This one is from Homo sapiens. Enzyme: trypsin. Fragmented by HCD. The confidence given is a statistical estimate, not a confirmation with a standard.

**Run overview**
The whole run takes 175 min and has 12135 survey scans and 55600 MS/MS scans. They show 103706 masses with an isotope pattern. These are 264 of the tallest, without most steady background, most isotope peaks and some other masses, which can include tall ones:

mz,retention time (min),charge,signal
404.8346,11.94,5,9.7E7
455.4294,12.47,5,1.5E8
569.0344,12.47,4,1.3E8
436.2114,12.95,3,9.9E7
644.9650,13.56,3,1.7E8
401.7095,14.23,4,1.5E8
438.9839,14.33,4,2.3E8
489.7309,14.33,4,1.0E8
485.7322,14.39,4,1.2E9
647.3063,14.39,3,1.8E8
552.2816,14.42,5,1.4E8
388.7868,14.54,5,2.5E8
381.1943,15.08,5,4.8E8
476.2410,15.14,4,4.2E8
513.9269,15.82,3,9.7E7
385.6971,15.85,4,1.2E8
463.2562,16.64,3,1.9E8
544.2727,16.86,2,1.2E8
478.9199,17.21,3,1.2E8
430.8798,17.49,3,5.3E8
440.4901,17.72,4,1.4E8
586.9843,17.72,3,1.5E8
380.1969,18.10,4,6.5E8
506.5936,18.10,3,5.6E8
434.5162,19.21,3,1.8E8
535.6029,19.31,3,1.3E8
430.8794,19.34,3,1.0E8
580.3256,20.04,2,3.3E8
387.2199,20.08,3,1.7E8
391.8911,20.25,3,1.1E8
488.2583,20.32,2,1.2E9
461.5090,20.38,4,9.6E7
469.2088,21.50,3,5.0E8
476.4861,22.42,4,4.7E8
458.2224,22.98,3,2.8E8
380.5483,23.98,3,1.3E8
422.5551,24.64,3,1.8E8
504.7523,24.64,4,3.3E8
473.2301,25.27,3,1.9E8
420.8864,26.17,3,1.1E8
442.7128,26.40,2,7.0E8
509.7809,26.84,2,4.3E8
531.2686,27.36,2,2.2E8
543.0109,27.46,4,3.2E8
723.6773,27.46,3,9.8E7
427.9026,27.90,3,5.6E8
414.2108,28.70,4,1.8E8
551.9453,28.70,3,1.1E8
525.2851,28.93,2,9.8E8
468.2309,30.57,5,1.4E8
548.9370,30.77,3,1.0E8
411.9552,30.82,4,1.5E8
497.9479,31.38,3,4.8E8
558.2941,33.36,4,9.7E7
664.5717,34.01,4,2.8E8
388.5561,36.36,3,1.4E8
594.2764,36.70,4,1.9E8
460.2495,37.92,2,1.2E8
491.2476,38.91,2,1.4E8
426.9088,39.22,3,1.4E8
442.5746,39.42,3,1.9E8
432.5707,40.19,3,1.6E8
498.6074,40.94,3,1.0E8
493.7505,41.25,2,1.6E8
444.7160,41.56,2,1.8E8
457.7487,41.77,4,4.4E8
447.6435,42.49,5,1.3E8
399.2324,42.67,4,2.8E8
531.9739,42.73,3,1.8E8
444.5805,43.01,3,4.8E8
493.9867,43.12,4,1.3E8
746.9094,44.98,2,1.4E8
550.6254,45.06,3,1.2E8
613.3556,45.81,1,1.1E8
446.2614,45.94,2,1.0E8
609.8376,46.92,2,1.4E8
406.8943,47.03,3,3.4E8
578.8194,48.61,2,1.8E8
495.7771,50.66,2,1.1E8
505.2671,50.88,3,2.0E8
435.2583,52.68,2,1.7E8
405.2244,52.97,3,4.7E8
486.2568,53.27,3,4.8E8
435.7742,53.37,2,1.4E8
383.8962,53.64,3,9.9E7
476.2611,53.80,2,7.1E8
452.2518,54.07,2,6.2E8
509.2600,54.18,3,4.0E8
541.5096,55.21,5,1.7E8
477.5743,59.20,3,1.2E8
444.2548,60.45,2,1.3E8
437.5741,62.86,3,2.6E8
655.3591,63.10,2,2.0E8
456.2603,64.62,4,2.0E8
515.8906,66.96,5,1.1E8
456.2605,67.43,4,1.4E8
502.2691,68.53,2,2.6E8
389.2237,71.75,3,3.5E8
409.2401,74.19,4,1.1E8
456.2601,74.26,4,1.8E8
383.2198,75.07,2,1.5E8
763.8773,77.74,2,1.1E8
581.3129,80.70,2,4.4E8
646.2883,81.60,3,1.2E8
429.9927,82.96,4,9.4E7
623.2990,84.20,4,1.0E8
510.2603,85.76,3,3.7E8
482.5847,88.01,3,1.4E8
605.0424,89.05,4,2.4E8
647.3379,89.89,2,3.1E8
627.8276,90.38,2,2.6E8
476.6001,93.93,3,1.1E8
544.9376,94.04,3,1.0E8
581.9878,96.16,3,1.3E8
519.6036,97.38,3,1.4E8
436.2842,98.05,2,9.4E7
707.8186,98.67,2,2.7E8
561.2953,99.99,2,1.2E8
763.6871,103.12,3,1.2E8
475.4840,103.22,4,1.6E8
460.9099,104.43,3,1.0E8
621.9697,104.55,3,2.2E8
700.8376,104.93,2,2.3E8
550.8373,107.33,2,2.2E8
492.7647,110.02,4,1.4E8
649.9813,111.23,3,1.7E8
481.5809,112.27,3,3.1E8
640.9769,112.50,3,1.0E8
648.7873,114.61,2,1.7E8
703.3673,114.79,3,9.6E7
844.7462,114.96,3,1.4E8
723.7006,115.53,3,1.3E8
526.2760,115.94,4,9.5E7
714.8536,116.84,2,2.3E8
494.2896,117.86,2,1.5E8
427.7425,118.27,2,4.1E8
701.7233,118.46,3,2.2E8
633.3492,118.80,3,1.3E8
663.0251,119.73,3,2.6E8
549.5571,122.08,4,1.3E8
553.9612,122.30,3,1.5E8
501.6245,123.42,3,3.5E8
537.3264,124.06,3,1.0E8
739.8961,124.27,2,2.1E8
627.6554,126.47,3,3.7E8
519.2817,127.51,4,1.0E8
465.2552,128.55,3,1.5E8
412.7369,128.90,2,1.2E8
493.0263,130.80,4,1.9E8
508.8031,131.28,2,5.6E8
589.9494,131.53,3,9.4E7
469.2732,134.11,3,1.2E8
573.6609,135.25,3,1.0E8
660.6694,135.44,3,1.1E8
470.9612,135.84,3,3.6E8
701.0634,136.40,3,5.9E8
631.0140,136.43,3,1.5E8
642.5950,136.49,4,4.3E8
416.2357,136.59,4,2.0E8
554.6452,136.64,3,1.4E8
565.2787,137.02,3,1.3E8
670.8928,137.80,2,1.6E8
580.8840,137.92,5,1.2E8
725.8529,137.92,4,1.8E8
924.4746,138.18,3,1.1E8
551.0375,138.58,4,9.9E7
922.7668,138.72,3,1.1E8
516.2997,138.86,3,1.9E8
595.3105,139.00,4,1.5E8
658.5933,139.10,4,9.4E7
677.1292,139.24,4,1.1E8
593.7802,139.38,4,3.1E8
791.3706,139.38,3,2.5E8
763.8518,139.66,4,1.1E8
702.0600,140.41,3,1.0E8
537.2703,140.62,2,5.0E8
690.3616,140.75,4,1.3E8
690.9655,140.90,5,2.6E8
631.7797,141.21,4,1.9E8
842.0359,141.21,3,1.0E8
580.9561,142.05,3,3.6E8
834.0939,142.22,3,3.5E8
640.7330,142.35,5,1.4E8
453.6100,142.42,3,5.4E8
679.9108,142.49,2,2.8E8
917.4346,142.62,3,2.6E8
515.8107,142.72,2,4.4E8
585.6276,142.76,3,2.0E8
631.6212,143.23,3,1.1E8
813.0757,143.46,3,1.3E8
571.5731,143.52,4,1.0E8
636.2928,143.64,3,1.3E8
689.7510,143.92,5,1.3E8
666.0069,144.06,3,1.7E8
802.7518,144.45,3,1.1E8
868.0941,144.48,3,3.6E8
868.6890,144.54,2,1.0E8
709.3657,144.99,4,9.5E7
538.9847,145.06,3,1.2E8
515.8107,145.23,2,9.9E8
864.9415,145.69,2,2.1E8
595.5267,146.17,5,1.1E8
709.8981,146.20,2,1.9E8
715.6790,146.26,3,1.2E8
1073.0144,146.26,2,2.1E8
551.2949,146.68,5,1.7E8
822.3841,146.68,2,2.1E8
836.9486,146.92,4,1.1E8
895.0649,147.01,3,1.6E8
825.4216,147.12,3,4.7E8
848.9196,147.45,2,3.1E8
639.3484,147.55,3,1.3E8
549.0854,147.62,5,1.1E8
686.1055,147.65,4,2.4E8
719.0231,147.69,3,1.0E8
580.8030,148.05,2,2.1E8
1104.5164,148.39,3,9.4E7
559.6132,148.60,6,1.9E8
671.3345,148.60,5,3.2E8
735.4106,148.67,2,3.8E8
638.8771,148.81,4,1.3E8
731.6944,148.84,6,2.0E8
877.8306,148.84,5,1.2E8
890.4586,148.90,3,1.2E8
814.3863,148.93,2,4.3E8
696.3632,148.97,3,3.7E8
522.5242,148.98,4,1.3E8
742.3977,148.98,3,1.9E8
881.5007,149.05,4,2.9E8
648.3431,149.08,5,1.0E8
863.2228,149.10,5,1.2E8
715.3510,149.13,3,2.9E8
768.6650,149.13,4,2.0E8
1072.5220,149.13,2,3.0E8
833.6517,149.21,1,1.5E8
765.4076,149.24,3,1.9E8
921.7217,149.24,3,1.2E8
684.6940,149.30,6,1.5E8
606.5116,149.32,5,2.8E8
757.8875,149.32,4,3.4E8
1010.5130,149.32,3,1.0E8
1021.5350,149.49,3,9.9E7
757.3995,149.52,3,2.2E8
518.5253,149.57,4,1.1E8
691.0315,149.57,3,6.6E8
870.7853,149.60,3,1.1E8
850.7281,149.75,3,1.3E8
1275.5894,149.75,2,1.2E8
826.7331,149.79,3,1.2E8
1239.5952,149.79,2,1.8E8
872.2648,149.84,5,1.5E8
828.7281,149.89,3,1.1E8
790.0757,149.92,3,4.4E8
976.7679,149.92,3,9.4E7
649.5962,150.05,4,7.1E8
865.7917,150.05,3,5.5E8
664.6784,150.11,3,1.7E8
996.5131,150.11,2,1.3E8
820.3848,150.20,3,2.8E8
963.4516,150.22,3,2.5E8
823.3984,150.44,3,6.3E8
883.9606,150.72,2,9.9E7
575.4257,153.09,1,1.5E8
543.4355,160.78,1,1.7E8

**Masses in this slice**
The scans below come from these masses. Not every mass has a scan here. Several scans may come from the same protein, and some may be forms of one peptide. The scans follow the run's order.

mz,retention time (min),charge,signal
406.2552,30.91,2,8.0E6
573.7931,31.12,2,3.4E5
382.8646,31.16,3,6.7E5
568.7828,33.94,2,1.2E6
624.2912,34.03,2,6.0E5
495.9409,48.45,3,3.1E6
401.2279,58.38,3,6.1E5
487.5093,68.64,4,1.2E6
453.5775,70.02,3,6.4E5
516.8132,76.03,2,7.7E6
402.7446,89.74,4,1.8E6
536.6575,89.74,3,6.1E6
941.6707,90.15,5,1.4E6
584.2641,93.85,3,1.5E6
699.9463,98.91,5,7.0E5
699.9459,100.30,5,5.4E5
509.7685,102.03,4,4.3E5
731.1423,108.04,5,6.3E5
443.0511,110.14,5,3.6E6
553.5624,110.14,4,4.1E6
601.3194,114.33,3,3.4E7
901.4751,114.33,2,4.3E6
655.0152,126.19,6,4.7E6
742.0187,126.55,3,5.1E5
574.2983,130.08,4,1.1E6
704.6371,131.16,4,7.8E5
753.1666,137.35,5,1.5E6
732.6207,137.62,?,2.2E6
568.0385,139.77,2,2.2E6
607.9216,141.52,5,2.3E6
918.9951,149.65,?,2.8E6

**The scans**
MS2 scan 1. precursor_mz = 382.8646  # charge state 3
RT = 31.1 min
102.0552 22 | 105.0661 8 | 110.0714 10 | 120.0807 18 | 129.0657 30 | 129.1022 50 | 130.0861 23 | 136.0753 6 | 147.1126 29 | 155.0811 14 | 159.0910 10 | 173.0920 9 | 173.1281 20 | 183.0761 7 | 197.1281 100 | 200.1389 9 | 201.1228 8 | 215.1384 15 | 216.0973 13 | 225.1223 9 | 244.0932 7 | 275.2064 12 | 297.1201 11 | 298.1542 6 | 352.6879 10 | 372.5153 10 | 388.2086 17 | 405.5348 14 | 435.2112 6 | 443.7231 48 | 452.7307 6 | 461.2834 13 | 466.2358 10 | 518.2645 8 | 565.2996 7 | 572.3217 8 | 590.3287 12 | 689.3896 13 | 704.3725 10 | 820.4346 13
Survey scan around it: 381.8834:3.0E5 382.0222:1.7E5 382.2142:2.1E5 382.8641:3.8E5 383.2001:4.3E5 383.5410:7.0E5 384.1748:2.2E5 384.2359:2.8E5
Peak identities:
a_1: 102.0552
y_1-18: 129.1022
y_1-17: 130.0861
y_1: 147.1126
imm W: 159.0910
a_2: 215.1384
b_2-18: 225.1223
y_2: 275.2064
y_5^2: 352.6879
y_6^2: 388.2086
y_7-18^2: 443.7231
y_7^2: 452.7307
y_3: 461.2834
y_4-18: 572.3217
y_4: 590.3287
y_5: 704.3725
Best candidate: EIEANEWKK - secure

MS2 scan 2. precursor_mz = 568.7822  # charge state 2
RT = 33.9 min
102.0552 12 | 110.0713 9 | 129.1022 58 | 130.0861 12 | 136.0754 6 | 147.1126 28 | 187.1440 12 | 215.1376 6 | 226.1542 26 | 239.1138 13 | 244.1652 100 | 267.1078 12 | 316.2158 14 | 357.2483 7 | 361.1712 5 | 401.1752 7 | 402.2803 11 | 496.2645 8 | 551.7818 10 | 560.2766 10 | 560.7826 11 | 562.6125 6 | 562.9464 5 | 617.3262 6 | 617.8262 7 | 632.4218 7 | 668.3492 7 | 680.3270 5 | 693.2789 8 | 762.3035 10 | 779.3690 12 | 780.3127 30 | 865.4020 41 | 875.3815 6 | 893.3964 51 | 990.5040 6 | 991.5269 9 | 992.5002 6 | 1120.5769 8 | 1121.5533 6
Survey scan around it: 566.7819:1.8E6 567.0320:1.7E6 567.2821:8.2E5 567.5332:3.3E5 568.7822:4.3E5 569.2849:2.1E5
Peak identities:
imm E: 102.0552
y_1-18: 129.1022
y_1-17: 130.0861
imm Y: 136.0754
y_1: 147.1126
y_2-18: 226.1542
y_2: 244.1652
y_3: 357.2483
b_3: 401.1752
b_5: 693.2789
b_6-18: 762.3035
b_6: 780.3127
a_7: 865.4020
b_7-18: 875.3815
b_7: 893.3964
Best candidate: REDYESLPK - secure

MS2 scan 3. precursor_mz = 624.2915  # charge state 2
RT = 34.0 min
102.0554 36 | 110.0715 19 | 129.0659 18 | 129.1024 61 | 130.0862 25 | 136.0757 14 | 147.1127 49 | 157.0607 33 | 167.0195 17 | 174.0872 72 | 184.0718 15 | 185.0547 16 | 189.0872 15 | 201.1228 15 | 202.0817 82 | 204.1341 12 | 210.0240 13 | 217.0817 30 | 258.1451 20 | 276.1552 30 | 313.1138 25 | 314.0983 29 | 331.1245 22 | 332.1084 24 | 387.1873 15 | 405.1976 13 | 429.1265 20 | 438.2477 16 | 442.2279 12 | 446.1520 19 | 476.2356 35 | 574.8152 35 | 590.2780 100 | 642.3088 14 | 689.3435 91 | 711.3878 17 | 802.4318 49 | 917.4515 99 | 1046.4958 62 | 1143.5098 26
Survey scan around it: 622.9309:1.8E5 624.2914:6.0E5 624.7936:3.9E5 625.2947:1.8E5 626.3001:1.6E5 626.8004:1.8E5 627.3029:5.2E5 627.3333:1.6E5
Peak identities:
imm E: 102.0554
y_1-18: 129.1024
y_1-17: 130.0862
y_1: 147.1127
a_2: 174.0872
b_2-18: 184.0718
b_2-17: 185.0547
int. SE-28: 189.0872
b_2: 202.0817
int. SE: 217.0817
y_2-18: 258.1451
y_2: 276.1552
b_3-18: 313.1138
b_3-17: 314.0983
b_3: 331.1245
int. SED: 332.1084
y_3-18: 387.1873
y_3: 405.1976
b_4-17: 429.1265
int. DLVN: 442.2279
b_4: 446.1520
y_4: 476.2356
y_5: 590.2780
y_6: 689.3435
y_7: 802.4318
y_8: 917.4515
y_9: 1046.4958
Best candidate: NSEDLVNAEEK - secure

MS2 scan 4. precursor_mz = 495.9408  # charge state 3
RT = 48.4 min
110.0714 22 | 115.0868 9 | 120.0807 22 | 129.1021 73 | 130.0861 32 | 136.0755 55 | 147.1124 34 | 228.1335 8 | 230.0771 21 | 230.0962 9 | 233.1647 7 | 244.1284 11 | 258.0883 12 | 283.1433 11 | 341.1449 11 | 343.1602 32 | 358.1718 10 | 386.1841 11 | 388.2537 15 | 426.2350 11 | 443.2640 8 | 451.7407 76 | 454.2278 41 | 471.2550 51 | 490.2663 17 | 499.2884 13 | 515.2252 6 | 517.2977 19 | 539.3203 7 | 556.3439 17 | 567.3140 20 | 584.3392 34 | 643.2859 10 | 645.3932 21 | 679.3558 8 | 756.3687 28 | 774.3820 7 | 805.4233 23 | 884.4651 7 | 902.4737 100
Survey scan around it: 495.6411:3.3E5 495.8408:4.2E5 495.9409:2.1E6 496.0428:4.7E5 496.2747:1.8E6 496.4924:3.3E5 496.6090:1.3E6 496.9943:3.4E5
Peak identities:
y_1-18: 129.1021
y_1-17: 130.0861
y_1: 147.1124
int. NL: 228.1335
int. DN: 230.0771
int. PC[+57.0215]-28: 230.0962
b_2: 244.1284
int. PC[+57.0215]: 258.0883
b_3-17: 341.1449
int. DNL: 343.1602
b_3: 358.1718
int. PC[+57.0215]K: 386.1841
y_4: 388.2537
y_8^2: 451.7407
b_4-17: 454.2278
b_4: 471.2550
precursor-17^3: 490.2663
y_5-18: 499.2884
int. PC[+57.0215]KE: 515.2252
y_5: 517.2977
a_5: 556.3439
b_5-17: 567.3140
b_5: 584.3392
int. PC[+57.0215]KEAG: 643.2859
y_6: 645.3932
y_12^2: 679.3558
y_7: 805.4233
y_8-18: 884.4651
y_8: 902.4737
Best candidate: KDNLIPC[+57.0215]KEAGLK - secure

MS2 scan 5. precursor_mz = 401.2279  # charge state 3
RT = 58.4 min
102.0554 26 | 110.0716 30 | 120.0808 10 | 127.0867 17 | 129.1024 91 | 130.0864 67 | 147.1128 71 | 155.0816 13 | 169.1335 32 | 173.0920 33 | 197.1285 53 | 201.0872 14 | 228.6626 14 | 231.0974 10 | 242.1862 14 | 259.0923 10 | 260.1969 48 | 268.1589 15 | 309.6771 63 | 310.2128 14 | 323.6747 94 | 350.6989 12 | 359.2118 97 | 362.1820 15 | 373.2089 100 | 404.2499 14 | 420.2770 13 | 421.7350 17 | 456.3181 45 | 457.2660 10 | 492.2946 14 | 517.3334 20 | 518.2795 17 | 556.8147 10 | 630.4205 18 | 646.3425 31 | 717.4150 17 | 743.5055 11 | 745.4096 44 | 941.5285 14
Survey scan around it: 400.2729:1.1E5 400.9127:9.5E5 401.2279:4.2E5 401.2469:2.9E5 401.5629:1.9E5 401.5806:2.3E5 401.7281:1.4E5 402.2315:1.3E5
Peak identities:
imm E: 102.0554
y_1-18: 129.1024
y_1-17: 130.0864
y_1: 147.1128
a_2: 173.0920
b_2: 201.0872
y_3: 404.2499
y_8-18^2: 492.2946
y_4: 517.3334
y_9-18^2: 556.8147
y_5: 630.4205
y_6: 743.5055
Best candidate: AEEELLLKEK - secure

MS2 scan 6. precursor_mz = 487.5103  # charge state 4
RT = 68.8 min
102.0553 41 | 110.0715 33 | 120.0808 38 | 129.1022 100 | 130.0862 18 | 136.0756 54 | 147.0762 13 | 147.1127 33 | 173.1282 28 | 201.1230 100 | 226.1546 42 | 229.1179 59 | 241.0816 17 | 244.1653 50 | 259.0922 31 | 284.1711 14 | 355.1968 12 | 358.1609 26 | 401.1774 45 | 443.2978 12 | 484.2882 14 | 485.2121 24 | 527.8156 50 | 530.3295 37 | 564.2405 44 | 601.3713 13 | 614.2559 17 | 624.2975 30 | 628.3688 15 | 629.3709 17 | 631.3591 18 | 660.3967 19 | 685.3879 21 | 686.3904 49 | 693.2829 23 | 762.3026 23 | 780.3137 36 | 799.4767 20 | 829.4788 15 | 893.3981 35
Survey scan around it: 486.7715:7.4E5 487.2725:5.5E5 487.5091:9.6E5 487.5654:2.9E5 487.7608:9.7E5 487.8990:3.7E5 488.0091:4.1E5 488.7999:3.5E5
Relative to scan 2, the neutral mass is about 810.46 Da heavier. The peaks in common include scan 2's b_3, b_5, b_6, b_7, y_1 and y_2.
Peak identities:
imm E: 102.0553
y_1-18: 129.1022
y_1-17: 130.0862
imm Y: 136.0756
y_1: 147.1127
int. SL-28: 173.1282
int. SL: 201.1230
y_2-18: 226.1546
int. EV: 229.1179
y_2: 244.1653
int. PKE: 355.1968
b_3: 401.1774
y_4: 443.2978
y_10^2: 527.8156
y_5: 530.3295
b_4: 564.2405
y_6: 601.3713
b_10^2: 624.2975
b_5: 693.2829
b_6-18: 762.3026
b_6: 780.3137
y_8: 829.4788
b_7: 893.3981
Best candidate: REDYESLPKEVASAKPK - secure
Another precursor seems to contribute: HEAFETDFTVHK/3 at m/z 487.57, with y_2 284.1711, y_4 484.2882, b_4 485.2121, b_5 614.2559, y_5 631.3591

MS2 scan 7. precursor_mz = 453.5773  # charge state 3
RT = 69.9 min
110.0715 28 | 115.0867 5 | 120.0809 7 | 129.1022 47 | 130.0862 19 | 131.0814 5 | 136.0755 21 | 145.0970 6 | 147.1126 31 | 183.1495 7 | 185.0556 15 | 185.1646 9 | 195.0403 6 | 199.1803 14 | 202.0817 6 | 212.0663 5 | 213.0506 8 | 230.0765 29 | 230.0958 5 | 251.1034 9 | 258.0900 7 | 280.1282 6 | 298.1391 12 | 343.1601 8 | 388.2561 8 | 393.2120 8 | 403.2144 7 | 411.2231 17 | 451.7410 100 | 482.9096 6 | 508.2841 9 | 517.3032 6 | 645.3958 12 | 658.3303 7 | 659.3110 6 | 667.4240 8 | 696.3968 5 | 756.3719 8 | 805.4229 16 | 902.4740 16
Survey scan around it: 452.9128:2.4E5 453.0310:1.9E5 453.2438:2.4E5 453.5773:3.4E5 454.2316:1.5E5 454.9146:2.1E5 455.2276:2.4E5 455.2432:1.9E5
Peak identities:
y_1-18: 129.1022
y_1-17: 130.0862
y_1: 147.1126
a_2: 202.0817
b_2-18: 212.0663
b_2-17: 213.0506
b_2: 230.0765
int. PC[+57.0215]-28: 230.0958
int. PC[+57.0215]: 258.0900
b_3: 343.1601
y_4: 388.2561
y_7^2: 403.2144
y_8^2: 451.7410
y_9^2: 508.2841
y_5: 517.3032
y_6: 645.3958
y_7: 805.4229
y_8: 902.4740
Best candidate: DNLIPC[+57.0215]KEAGLK selected as M+1 - secure

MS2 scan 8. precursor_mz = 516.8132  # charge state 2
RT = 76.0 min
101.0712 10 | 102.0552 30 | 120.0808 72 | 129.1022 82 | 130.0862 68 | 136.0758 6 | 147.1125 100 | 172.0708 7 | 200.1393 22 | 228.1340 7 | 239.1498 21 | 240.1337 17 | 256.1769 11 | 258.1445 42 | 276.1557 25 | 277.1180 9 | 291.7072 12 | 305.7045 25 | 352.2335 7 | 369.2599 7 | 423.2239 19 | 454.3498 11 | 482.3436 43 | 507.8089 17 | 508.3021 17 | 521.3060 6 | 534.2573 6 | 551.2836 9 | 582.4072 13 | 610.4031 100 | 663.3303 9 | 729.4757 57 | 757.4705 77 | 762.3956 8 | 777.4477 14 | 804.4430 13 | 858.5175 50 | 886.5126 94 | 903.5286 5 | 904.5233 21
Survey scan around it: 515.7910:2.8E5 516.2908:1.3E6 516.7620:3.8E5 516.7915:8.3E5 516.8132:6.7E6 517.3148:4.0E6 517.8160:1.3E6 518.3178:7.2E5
Peak identities:
imm Q: 101.0712
imm E: 102.0552
imm F: 120.0808
y_1-18: 129.1022
y_1-17: 130.0862
y_1: 147.1125
b_2-17: 239.1498
b_2: 256.1769
y_2-18: 258.1445
y_2: 276.1557
int. FE: 277.1180
b_5^2: 305.7045
b_3-17: 352.2335
b_3: 369.2599
y_3: 423.2239
a_4: 454.3498
b_4: 482.3436
precursor-18^2: 507.8089
precursor-17^2: 508.3021
y_4-17: 534.2573
y_4: 551.2836
a_5: 582.4072
b_5: 610.4031
a_6: 729.4757
b_6: 757.4705
y_6: 777.4477
a_7: 858.5175
b_7: 886.5126
Best candidate: VRLIQFEK - secure

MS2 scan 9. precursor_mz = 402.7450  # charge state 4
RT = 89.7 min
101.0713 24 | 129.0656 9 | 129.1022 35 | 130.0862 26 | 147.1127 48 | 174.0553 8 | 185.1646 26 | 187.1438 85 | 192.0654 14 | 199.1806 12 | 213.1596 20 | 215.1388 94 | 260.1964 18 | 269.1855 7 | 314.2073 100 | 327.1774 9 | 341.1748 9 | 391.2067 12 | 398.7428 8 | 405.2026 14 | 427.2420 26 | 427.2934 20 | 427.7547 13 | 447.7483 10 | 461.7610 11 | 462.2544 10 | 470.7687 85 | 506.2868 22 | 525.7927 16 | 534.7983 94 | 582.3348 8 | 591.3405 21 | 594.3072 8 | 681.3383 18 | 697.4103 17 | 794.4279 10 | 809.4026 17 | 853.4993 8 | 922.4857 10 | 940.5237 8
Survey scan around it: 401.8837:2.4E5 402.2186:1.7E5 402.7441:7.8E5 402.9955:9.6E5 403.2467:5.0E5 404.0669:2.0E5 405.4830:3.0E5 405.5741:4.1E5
Peak identities:
int. GA-28: 101.0713
int. GA: 129.0656
y_1-18: 129.1022
y_1-17: 130.0862
y_1: 147.1127
int. LV-28: 185.1646
a_2: 187.1438
int. LV: 213.1596
b_2: 215.1388
y_2: 260.1964
b_3: 314.2073
y_7^2: 398.7428
b_4: 427.2934
y_9-18^2: 461.7610
y_9-17^2: 462.2544
y_9^2: 470.7687
y_10^2: 506.2868
y_11-18^2: 525.7927
y_11^2: 534.7983
y_12-18^2: 582.3348
y_12^2: 591.3405
y_6: 697.4103
y_8: 853.4993
y_9: 940.5237
Best candidate: TLVLIGASGVGRSHIK - secure

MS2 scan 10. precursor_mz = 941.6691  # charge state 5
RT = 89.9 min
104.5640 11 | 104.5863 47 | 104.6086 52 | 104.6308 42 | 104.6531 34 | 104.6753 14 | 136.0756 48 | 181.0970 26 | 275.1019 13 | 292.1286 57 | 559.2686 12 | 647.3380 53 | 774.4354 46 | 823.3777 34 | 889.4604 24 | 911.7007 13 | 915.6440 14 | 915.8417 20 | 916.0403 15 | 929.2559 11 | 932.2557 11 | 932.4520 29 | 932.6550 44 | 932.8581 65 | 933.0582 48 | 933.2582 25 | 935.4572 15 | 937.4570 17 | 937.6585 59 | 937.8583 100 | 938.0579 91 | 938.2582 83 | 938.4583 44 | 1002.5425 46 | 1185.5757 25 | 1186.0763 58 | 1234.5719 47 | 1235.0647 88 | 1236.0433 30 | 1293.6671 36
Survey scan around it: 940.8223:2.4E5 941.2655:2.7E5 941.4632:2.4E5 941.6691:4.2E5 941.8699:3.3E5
Peak identities: nothing assigned
Best candidate: unidentified

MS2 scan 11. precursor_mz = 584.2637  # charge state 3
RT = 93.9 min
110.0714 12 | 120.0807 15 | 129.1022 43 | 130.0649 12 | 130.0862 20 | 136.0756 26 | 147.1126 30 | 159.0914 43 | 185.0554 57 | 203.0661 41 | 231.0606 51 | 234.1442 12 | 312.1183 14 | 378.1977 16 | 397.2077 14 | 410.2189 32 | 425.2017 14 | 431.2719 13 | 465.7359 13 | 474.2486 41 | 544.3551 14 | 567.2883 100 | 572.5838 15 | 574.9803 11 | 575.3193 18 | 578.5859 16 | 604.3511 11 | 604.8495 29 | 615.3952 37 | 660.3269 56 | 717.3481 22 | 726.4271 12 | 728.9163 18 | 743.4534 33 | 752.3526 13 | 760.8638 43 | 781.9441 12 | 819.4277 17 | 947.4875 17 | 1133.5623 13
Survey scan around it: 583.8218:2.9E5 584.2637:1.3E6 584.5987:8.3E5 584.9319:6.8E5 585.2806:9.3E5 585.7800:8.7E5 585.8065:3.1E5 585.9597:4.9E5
Peak identities:
y_1-18: 129.1022
y_1-17: 130.0862
y_1: 147.1126
imm W: 159.0914
a_2: 203.0661
b_2: 231.0606
y_2: 234.1442
y_4: 378.1977
y_8^2: 410.2189
y_9-17^2: 465.7359
y_9^2: 474.2486
y_10^2: 567.2883
precursor-17^3: 578.5859
y_11^2: 660.3269
y_12^2: 717.3481
y_13-17^2: 752.3526
y_13^2: 760.8638
y_8: 819.4277
y_9: 947.4875
y_10: 1133.5623
Best candidate: DDSNWWQGRVEGSSK - secure

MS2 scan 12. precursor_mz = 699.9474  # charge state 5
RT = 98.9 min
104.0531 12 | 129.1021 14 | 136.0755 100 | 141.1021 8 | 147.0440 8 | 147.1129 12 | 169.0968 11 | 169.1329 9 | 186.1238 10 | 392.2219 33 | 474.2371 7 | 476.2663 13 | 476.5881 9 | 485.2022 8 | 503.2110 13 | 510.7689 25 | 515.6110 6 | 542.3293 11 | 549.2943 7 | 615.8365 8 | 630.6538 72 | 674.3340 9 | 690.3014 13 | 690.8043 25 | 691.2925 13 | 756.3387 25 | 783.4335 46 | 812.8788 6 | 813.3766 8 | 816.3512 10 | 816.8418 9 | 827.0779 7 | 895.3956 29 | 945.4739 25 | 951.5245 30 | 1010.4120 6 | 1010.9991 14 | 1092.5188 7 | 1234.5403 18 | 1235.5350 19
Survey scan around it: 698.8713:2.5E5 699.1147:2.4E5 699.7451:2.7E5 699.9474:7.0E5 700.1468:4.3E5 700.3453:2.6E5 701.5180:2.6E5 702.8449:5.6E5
Peak identities:
imm M: 104.0531
y_1-18: 129.1021
imm Y: 136.0755
int. PA-28: 141.1021
y_1: 147.1129
int. PA: 169.0968
y_8^2: 392.2219
y_10^2: 476.2663
b_9^2: 510.7689
b_14^3: 515.6110
y_5: 542.3293
b_15^3: 549.2943
b_11^2: 615.8365
b_17^3: 630.6538
b_18^3: 674.3340
y_8: 783.4335
b_17^2: 945.4739
y_10: 951.5245
b_18^2: 1010.9991
b_19^2: 1092.5188
Best candidate: RSRPEAVSHPLNTVTEDMYTN[+0.9840]GSPAPGSPAQVK selected as M+1 - uncertain; else RSRPEAVSHPLNTVTEDMYTNGSPAPGSPAQVK selected as M+2 - outside chance
Deamidation and a 13C precursor both add about 1 Da.

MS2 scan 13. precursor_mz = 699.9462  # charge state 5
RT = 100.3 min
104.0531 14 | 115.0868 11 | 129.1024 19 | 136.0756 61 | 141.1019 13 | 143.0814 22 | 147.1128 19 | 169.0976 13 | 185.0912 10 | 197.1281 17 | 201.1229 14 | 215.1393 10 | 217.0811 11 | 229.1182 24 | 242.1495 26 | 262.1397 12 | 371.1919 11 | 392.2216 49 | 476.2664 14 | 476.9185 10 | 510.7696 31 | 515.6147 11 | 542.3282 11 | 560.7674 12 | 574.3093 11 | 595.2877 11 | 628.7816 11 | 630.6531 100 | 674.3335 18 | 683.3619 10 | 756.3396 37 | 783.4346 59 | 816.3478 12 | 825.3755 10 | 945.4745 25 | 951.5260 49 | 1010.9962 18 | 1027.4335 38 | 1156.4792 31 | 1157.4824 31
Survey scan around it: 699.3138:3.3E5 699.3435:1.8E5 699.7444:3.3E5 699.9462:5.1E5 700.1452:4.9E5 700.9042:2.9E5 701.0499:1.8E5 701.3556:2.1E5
Peak identities:
imm M: 104.0531
y_1-18: 129.1024
imm Y: 136.0756
int. PA-28: 141.1019
y_1: 147.1128
int. PA: 169.0976
int. SP: 185.0912
int. TV: 201.1229
int. TN[+0.9840]: 217.0811
y_8^2: 392.2216
y_10^2: 476.2664
b_9^2: 510.7696
b_14^3: 515.6147
y_5: 542.3282
b_17^3: 630.6531
b_18^3: 674.3335
y_8: 783.4346
b_17^2: 945.4745
y_10: 951.5260
b_18^2: 1010.9962
Best candidate: RSRPEAVSHPLNTVTEDMYTN[+0.9840]GSPAPGSPAQVK selected as M+1 - probable; else RSRPEAVSHPLNTVTEDMYTNGSPAPGSPAQVK selected as M+2 - outside chance
Deamidation and a 13C precursor both add about 1 Da.

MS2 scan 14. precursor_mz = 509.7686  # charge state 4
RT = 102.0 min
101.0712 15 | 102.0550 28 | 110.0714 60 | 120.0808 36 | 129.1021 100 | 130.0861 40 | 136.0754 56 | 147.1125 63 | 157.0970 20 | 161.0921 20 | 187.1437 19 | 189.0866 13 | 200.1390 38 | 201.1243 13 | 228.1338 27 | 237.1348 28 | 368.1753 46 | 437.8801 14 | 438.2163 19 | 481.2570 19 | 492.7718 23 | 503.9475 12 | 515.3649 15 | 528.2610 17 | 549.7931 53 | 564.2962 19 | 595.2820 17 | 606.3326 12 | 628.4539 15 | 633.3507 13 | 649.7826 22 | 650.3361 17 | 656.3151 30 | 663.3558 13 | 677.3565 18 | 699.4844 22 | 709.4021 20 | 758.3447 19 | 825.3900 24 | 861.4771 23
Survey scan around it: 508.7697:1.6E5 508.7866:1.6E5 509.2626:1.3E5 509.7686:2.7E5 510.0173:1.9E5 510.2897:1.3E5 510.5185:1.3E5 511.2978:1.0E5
Peak identities:
imm E: 102.0550
imm H: 110.0714
y_1-18: 129.1021
y_1-17: 130.0861
y_1: 147.1125
b_2: 237.1348
b_3: 368.1753
b_4: 481.2570
y_8^2: 492.7718
y_9^2: 549.7931
b_5-18: 564.2962
y_10^2: 606.3326
y_11^2: 663.3558
b_7: 825.3900
Best candidate: VHMITENINASWRSIHK - secure
Another precursor seems to contribute: SRYSTYAALLRVK/3 at m/z 509.96, with y_4 515.3649, b_5 595.2820, y_6 699.4844, b_6 758.3447

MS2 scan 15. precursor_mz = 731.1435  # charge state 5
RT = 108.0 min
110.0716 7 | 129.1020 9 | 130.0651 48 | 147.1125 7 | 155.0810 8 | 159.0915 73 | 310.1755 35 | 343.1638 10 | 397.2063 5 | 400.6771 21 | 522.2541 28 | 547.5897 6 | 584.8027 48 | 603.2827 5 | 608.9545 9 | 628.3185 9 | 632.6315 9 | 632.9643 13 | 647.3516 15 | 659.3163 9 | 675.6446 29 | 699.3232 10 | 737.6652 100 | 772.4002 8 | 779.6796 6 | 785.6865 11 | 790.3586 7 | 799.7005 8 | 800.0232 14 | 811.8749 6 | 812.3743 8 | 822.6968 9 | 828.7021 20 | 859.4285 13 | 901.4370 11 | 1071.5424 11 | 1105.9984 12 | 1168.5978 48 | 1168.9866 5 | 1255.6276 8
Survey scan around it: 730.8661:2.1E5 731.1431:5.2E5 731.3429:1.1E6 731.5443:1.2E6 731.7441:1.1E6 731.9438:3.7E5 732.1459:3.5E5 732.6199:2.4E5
Peak identities:
imm H: 110.0716
y_1-18: 129.1020
y_1: 147.1125
int. PG: 155.0810
imm W: 159.0915
y_2: 310.1755
b_5^2: 343.1638
int. PGLE: 397.2063
b_6^2: 400.6771
y_4: 522.2541
b_14^3: 547.5897
y_10^2: 584.8027
b_16^3: 608.9545
y_11^2: 628.3185
b_17^3: 632.6315
b_17^3+i: 632.9643
int. PGLELH: 647.3516
y_5: 659.3163
b_18^3: 675.6446
b_19^3: 699.3232
b_20^3: 737.6652
y_6: 772.4002
b_21^3: 799.7005
b_14-18^2: 811.8749
b_14-17^2: 812.3743
b_22^3: 828.7021
y_7: 901.4370
y_9: 1071.5424
b_20^2: 1105.9984
y_10: 1168.5978
y_11: 1255.6276
Best candidate: RPRC[+57.0215]DDSPRTPSNTPSAEADWSPGLELHPDYK - secure

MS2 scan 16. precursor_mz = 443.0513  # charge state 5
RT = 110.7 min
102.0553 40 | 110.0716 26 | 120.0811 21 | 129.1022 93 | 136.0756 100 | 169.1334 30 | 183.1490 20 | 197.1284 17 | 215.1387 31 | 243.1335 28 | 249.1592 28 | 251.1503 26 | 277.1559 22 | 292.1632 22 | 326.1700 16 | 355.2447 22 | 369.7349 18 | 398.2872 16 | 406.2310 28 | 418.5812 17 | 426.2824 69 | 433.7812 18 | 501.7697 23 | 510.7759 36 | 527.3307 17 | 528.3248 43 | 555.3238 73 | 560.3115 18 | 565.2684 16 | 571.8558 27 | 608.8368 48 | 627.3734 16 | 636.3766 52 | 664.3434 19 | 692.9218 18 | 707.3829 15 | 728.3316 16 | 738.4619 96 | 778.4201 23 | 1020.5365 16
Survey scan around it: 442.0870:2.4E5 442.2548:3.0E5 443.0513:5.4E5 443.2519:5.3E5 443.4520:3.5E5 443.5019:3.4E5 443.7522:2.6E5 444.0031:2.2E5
Peak identities:
imm E: 102.0553
imm H: 110.0716
y_1-18: 129.1022
imm Y: 136.0756
y_7^2: 369.7349
y_8^2: 433.7812
y_5: 528.3248
y_10^2: 571.8558
y_11-18^2: 627.3734
y_11^2: 636.3766
b_6: 664.3434
y_12^2: 692.9218
y_7: 738.4619
Best candidate: VLHGEQYLELYKPLPRAGK - probable
Another precursor seems to contribute: RVVAEPVELAQEFRK/4 at m/z 443.50, with b_3 355.2447, b_4 426.2824, b_5 555.3238, y_5 707.3829, y_6 778.4201

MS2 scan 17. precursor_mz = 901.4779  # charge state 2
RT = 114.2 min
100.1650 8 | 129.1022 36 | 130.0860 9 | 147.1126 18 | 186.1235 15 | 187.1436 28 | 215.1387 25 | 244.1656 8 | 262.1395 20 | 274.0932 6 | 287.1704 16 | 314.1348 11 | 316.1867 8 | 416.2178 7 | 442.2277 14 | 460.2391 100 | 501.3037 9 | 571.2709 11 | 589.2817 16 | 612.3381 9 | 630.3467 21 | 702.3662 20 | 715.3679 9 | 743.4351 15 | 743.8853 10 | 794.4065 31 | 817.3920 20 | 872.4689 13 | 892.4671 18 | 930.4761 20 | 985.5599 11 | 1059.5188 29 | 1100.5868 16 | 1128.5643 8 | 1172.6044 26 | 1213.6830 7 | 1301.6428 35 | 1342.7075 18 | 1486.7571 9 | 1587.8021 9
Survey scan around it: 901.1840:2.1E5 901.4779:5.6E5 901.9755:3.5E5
Peak identities:
y_1-18: 129.1022
y_1-17: 130.0860
y_1: 147.1126
int. GK: 186.1235
a_2: 187.1436
b_2: 215.1387
y_2: 262.1395
int. TGK: 287.1704
int. PTD: 314.1348
b_3: 316.1867
y_4-18: 442.2277
y_4: 460.2391
b_5: 501.3037
y_5-18: 571.2709
y_5: 589.2817
b_6-18: 612.3381
b_6: 630.3467
y_6: 702.3662
y_12^2: 715.3679
b_7: 743.4351
y_13^2: 743.8853
y_14^2: 794.4065
y_7: 817.3920
b_8: 872.4689
precursor-18^2: 892.4671
y_8: 930.4761
b_9: 985.5599
y_9: 1059.5188
b_10: 1100.5868
y_10: 1172.6044
y_11: 1301.6428
b_12: 1342.7075
y_13: 1486.7571
y_14: 1587.8021
Best candidate: TLTGKEIEIDIEPTDK - secure

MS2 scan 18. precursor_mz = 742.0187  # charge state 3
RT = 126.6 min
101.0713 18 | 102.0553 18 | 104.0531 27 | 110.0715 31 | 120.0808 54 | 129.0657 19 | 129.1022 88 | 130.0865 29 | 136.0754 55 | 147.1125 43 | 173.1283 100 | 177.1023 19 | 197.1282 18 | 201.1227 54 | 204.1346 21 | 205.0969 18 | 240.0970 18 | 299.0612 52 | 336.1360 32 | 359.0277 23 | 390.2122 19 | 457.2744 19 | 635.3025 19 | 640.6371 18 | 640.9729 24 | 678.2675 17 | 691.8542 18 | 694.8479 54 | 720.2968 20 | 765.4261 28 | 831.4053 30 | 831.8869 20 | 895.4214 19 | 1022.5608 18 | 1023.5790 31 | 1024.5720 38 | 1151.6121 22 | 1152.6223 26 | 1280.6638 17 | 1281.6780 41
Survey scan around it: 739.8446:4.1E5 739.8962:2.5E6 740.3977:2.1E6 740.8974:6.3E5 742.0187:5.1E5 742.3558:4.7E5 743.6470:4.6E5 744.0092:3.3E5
Peak identities:
imm Q: 101.0713
imm M: 104.0531
imm F: 120.0808
y_1-18: 129.1022
y_1-17: 130.0865
y_1: 147.1125
a_2: 177.1023
y_2: 204.1346
b_2: 205.0969
b_3: 336.1360
y_3: 390.2122
y_14^2: 694.8479
y_17^2: 831.4053
y_18^2: 895.4214
Best candidate: GFMVQTGDPTGTGRGGN[+0.9840]SIWGK - favoured

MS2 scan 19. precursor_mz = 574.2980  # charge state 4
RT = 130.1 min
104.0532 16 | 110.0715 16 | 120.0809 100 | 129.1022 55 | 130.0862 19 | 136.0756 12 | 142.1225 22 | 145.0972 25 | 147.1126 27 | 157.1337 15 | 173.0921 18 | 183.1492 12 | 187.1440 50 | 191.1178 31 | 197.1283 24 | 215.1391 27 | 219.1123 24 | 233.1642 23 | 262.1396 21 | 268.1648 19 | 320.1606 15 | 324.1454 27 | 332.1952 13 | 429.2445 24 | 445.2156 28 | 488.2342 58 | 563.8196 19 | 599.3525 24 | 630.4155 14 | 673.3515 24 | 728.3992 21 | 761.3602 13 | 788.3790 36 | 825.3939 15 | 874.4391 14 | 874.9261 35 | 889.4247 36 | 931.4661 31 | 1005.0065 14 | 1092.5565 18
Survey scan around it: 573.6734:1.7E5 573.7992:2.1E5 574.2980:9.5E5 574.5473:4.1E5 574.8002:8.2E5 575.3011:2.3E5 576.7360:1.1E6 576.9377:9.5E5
Peak identities:
imm F: 120.0809
y_1-18: 129.1022
y_1-17: 130.0862
int. TA-28: 145.0972
y_1: 147.1126
int. TA: 173.0921
a_2: 187.1440
int. AF-28: 191.1178
b_2-18: 197.1283
b_2: 215.1391
int. AF: 219.1123
y_2: 262.1396
b_3-18: 268.1648
int. TAF: 320.1606
int. AFI: 332.1952
y_8^2: 445.2156
y_4: 488.2342
y_6: 673.3515
y_7: 788.3790
y_15^2: 825.3939
y_16^2: 874.9261
y_8: 889.4247
y_17^2: 931.4661
y_18^2: 1005.0065
Best candidate: ITAFIVERDFGGVTN[+0.9840]GKPEDK - secure

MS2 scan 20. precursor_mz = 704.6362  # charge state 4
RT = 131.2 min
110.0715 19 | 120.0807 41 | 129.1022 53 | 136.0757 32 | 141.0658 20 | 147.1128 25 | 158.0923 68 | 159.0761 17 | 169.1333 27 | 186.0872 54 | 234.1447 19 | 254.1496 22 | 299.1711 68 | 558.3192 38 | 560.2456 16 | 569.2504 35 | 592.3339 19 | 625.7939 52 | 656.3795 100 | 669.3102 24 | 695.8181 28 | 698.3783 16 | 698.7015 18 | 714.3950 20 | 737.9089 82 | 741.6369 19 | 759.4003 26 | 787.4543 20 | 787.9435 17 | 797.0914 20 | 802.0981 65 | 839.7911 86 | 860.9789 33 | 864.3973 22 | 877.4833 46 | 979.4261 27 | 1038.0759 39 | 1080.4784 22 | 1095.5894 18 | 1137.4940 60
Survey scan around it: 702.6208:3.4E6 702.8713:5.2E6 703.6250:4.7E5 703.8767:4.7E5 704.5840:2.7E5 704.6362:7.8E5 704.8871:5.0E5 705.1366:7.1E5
Peak identities:
imm F: 120.0807
y_1-18: 129.1022
imm Y: 136.0757
y_1: 147.1128
a_2: 158.0923
b_2: 186.0872
b_3: 299.1711
y_9^2: 558.3192
y_11^2: 656.3795
y_12^2: 737.9089
y_20^3: 802.0981
y_21^3: 839.7911
y_14^2: 860.9789
y_22^3: 877.4833
y_17^2: 1038.0759
Best candidate: NALLSQNPEKFVYPVPYTTRPPRK - probable

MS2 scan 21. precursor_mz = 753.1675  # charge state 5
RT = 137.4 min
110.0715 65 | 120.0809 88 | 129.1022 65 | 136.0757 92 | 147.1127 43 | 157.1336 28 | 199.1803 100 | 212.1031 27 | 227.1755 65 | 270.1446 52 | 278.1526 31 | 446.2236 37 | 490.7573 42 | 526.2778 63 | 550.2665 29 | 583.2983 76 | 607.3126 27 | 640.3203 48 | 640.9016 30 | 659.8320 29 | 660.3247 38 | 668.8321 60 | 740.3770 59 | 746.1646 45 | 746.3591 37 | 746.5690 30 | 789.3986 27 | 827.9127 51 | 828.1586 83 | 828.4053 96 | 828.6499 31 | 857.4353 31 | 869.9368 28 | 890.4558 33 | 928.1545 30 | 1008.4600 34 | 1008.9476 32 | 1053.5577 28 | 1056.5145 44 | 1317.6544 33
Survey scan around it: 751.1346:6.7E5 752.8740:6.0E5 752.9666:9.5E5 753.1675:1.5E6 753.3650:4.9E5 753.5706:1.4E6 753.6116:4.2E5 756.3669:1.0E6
Peak identities:
imm H: 110.0715
imm F: 120.0809
y_1-18: 129.1022
imm Y: 136.0757
y_1: 147.1127
int. PN: 212.1031
y_2: 278.1526
b_13^3: 446.2236
b_9^2: 490.7573
b_10^2: 526.2778
b_16^3: 550.2665
b_11^2: 583.2983
b_12^2: 640.3203
b_13-18^2: 659.8320
b_13-17^2: 660.3247
b_13^2: 668.8321
y_6: 740.3770
y_9: 1053.5577
y_18^2: 1056.5145
y_11: 1317.6544
Best candidate: HNVRGVVSMANNGPNTN[+0.9840]GSQFFITYGKQPHLDMK selected as M+2 - favoured

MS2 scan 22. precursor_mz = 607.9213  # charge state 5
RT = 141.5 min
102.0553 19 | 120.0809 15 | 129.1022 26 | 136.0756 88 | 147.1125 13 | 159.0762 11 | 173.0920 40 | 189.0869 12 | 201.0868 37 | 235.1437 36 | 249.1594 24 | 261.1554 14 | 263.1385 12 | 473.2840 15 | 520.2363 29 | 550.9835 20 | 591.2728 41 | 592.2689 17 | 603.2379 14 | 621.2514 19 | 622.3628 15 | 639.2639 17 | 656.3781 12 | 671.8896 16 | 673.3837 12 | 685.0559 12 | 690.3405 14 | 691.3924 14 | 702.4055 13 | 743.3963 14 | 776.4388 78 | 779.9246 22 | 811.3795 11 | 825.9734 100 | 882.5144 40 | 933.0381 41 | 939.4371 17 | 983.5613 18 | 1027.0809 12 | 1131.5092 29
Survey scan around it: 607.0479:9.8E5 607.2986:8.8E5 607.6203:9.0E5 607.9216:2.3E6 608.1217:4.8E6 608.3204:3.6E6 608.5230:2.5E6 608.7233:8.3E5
Peak identities:
imm E: 102.0553
y_1-18: 129.1022
imm Y: 136.0756
y_1: 147.1125
int. AS: 159.0762
a_2: 173.0920
int. TS: 189.0869
b_2: 201.0868
int. YV-28: 235.1437
int. YV: 263.1385
y_8^2: 473.2840
y_15^3: 550.9835
b_6-18: 621.2514
y_17^3: 622.3628
b_6: 639.2639
y_19^3: 685.0559
y_12^2: 691.3924
y_14^2: 776.4388
y_15^2: 825.9734
y_16^2: 882.5144
y_17^2: 933.0381
y_18^2: 983.5613
y_19^2: 1027.0809
Best candidate: AETSSYVASSSTTIVGLHIADALRRSNTK - probable
Another precursor seems to contribute: GDYFRYLSEVASGDNK/3 at m/z 607.62, with y_2 261.1554, y_5 520.2363, y_6 591.2728, y_7 690.3405, b_9 1131.5092

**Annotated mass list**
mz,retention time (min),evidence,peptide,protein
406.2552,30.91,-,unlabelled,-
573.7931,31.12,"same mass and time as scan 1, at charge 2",EIEANEWKK,TACC1
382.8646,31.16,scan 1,EIEANEWKK,TACC1
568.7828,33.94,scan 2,REDYESLPK,SAMHD1
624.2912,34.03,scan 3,NSEDLVNAEEK,PDE1A
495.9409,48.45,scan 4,KDNLIPC[+57.0215]KEAGLK,MPP1
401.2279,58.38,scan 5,AEEELLLKEK,MAP7D2
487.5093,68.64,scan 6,REDYESLPKEVASAKPK,SAMHD1
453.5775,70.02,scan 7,DNLIPC[+57.0215]KEAGLK selected as M+1,MPP1 (or a close relative)
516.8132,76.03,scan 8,VRLIQFEK,MPP1
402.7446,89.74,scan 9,TLVLIGASGVGRSHIK,MPP1
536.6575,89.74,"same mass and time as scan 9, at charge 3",TLVLIGASGVGRSHIK,MPP1
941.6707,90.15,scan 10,unlabelled,-
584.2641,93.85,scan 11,DDSNWWQGRVEGSSK,MPP1
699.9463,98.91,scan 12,RSRPEAVSHPLNTVTEDMYTN[+0.9840]GSPAPGSPAQVK selected as M+1 (uncertain),MPP1
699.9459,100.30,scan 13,RSRPEAVSHPLNTVTEDMYTN[+0.9840]GSPAPGSPAQVK selected as M+1,MPP1
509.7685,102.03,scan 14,VHMITENINASWRSIHK,DMD
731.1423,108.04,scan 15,RPRC[+57.0215]DDSPRTPSNTPSAEADWSPGLELHPDYK,SAMHD1
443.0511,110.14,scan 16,VLHGEQYLELYKPLPRAGK,HSD17B4
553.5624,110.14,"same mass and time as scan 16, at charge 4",VLHGEQYLELYKPLPRAGK,HSD17B4
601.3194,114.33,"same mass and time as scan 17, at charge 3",TLTGKEIEIDIEPTDK,NEDD8
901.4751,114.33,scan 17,TLTGKEIEIDIEPTDK,NEDD8
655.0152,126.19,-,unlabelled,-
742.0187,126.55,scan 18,GFMVQTGDPTGTGRGGN[+0.9840]SIWGK (uncertain),"PPIL3, if the peptide is right"
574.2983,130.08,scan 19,ITAFIVERDFGGVTN[+0.9840]GKPEDK,ACAD9
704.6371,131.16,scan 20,NALLSQNPEKFVYPVPYTTRPPRK,MPP1
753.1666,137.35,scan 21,HNVRGVVSMANNGPNTN[+0.9840]GSQFFITYGKQPHLDMK selected as M+2 (uncertain),"PPIL3, if the peptide is right"
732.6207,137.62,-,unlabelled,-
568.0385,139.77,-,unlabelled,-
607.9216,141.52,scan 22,AETSSYVASSSTTIVGLHIADALRRSNTK,PDE1A (or a close relative)
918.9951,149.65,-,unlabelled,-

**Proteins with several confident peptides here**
- Scans 2, 6 and 15: 3 peptides of Deoxynucleoside triphosphate triphosphohydrolase SAMHD1 (SAMHD1, Q9Y3Z3). These scans cover residues 12-43 and 470-486 of its 626 residues.
- Scans 3 and 22: 2 peptides of Isoform 4 of Dual specificity calcium/calmodulin-dependent 3',5'-cyclic nucleotide phosphodiesterase 1A (PDE1A, P54750-4). These scans cover residues 450-478 and 529-539 of its 545 residues. 1 of the peptides could also come from a close relative.
- Scans 4, 7, 8, 9, 11, 12, 13 and 20: 7 peptides of 55 kDa erythrocyte membrane protein (MPP1, Q00013). These scans cover residues 30-62, 69-76, 173-185, 198-212 and 284-323 of its 466 residues. 1 of the peptides could also come from a close relative.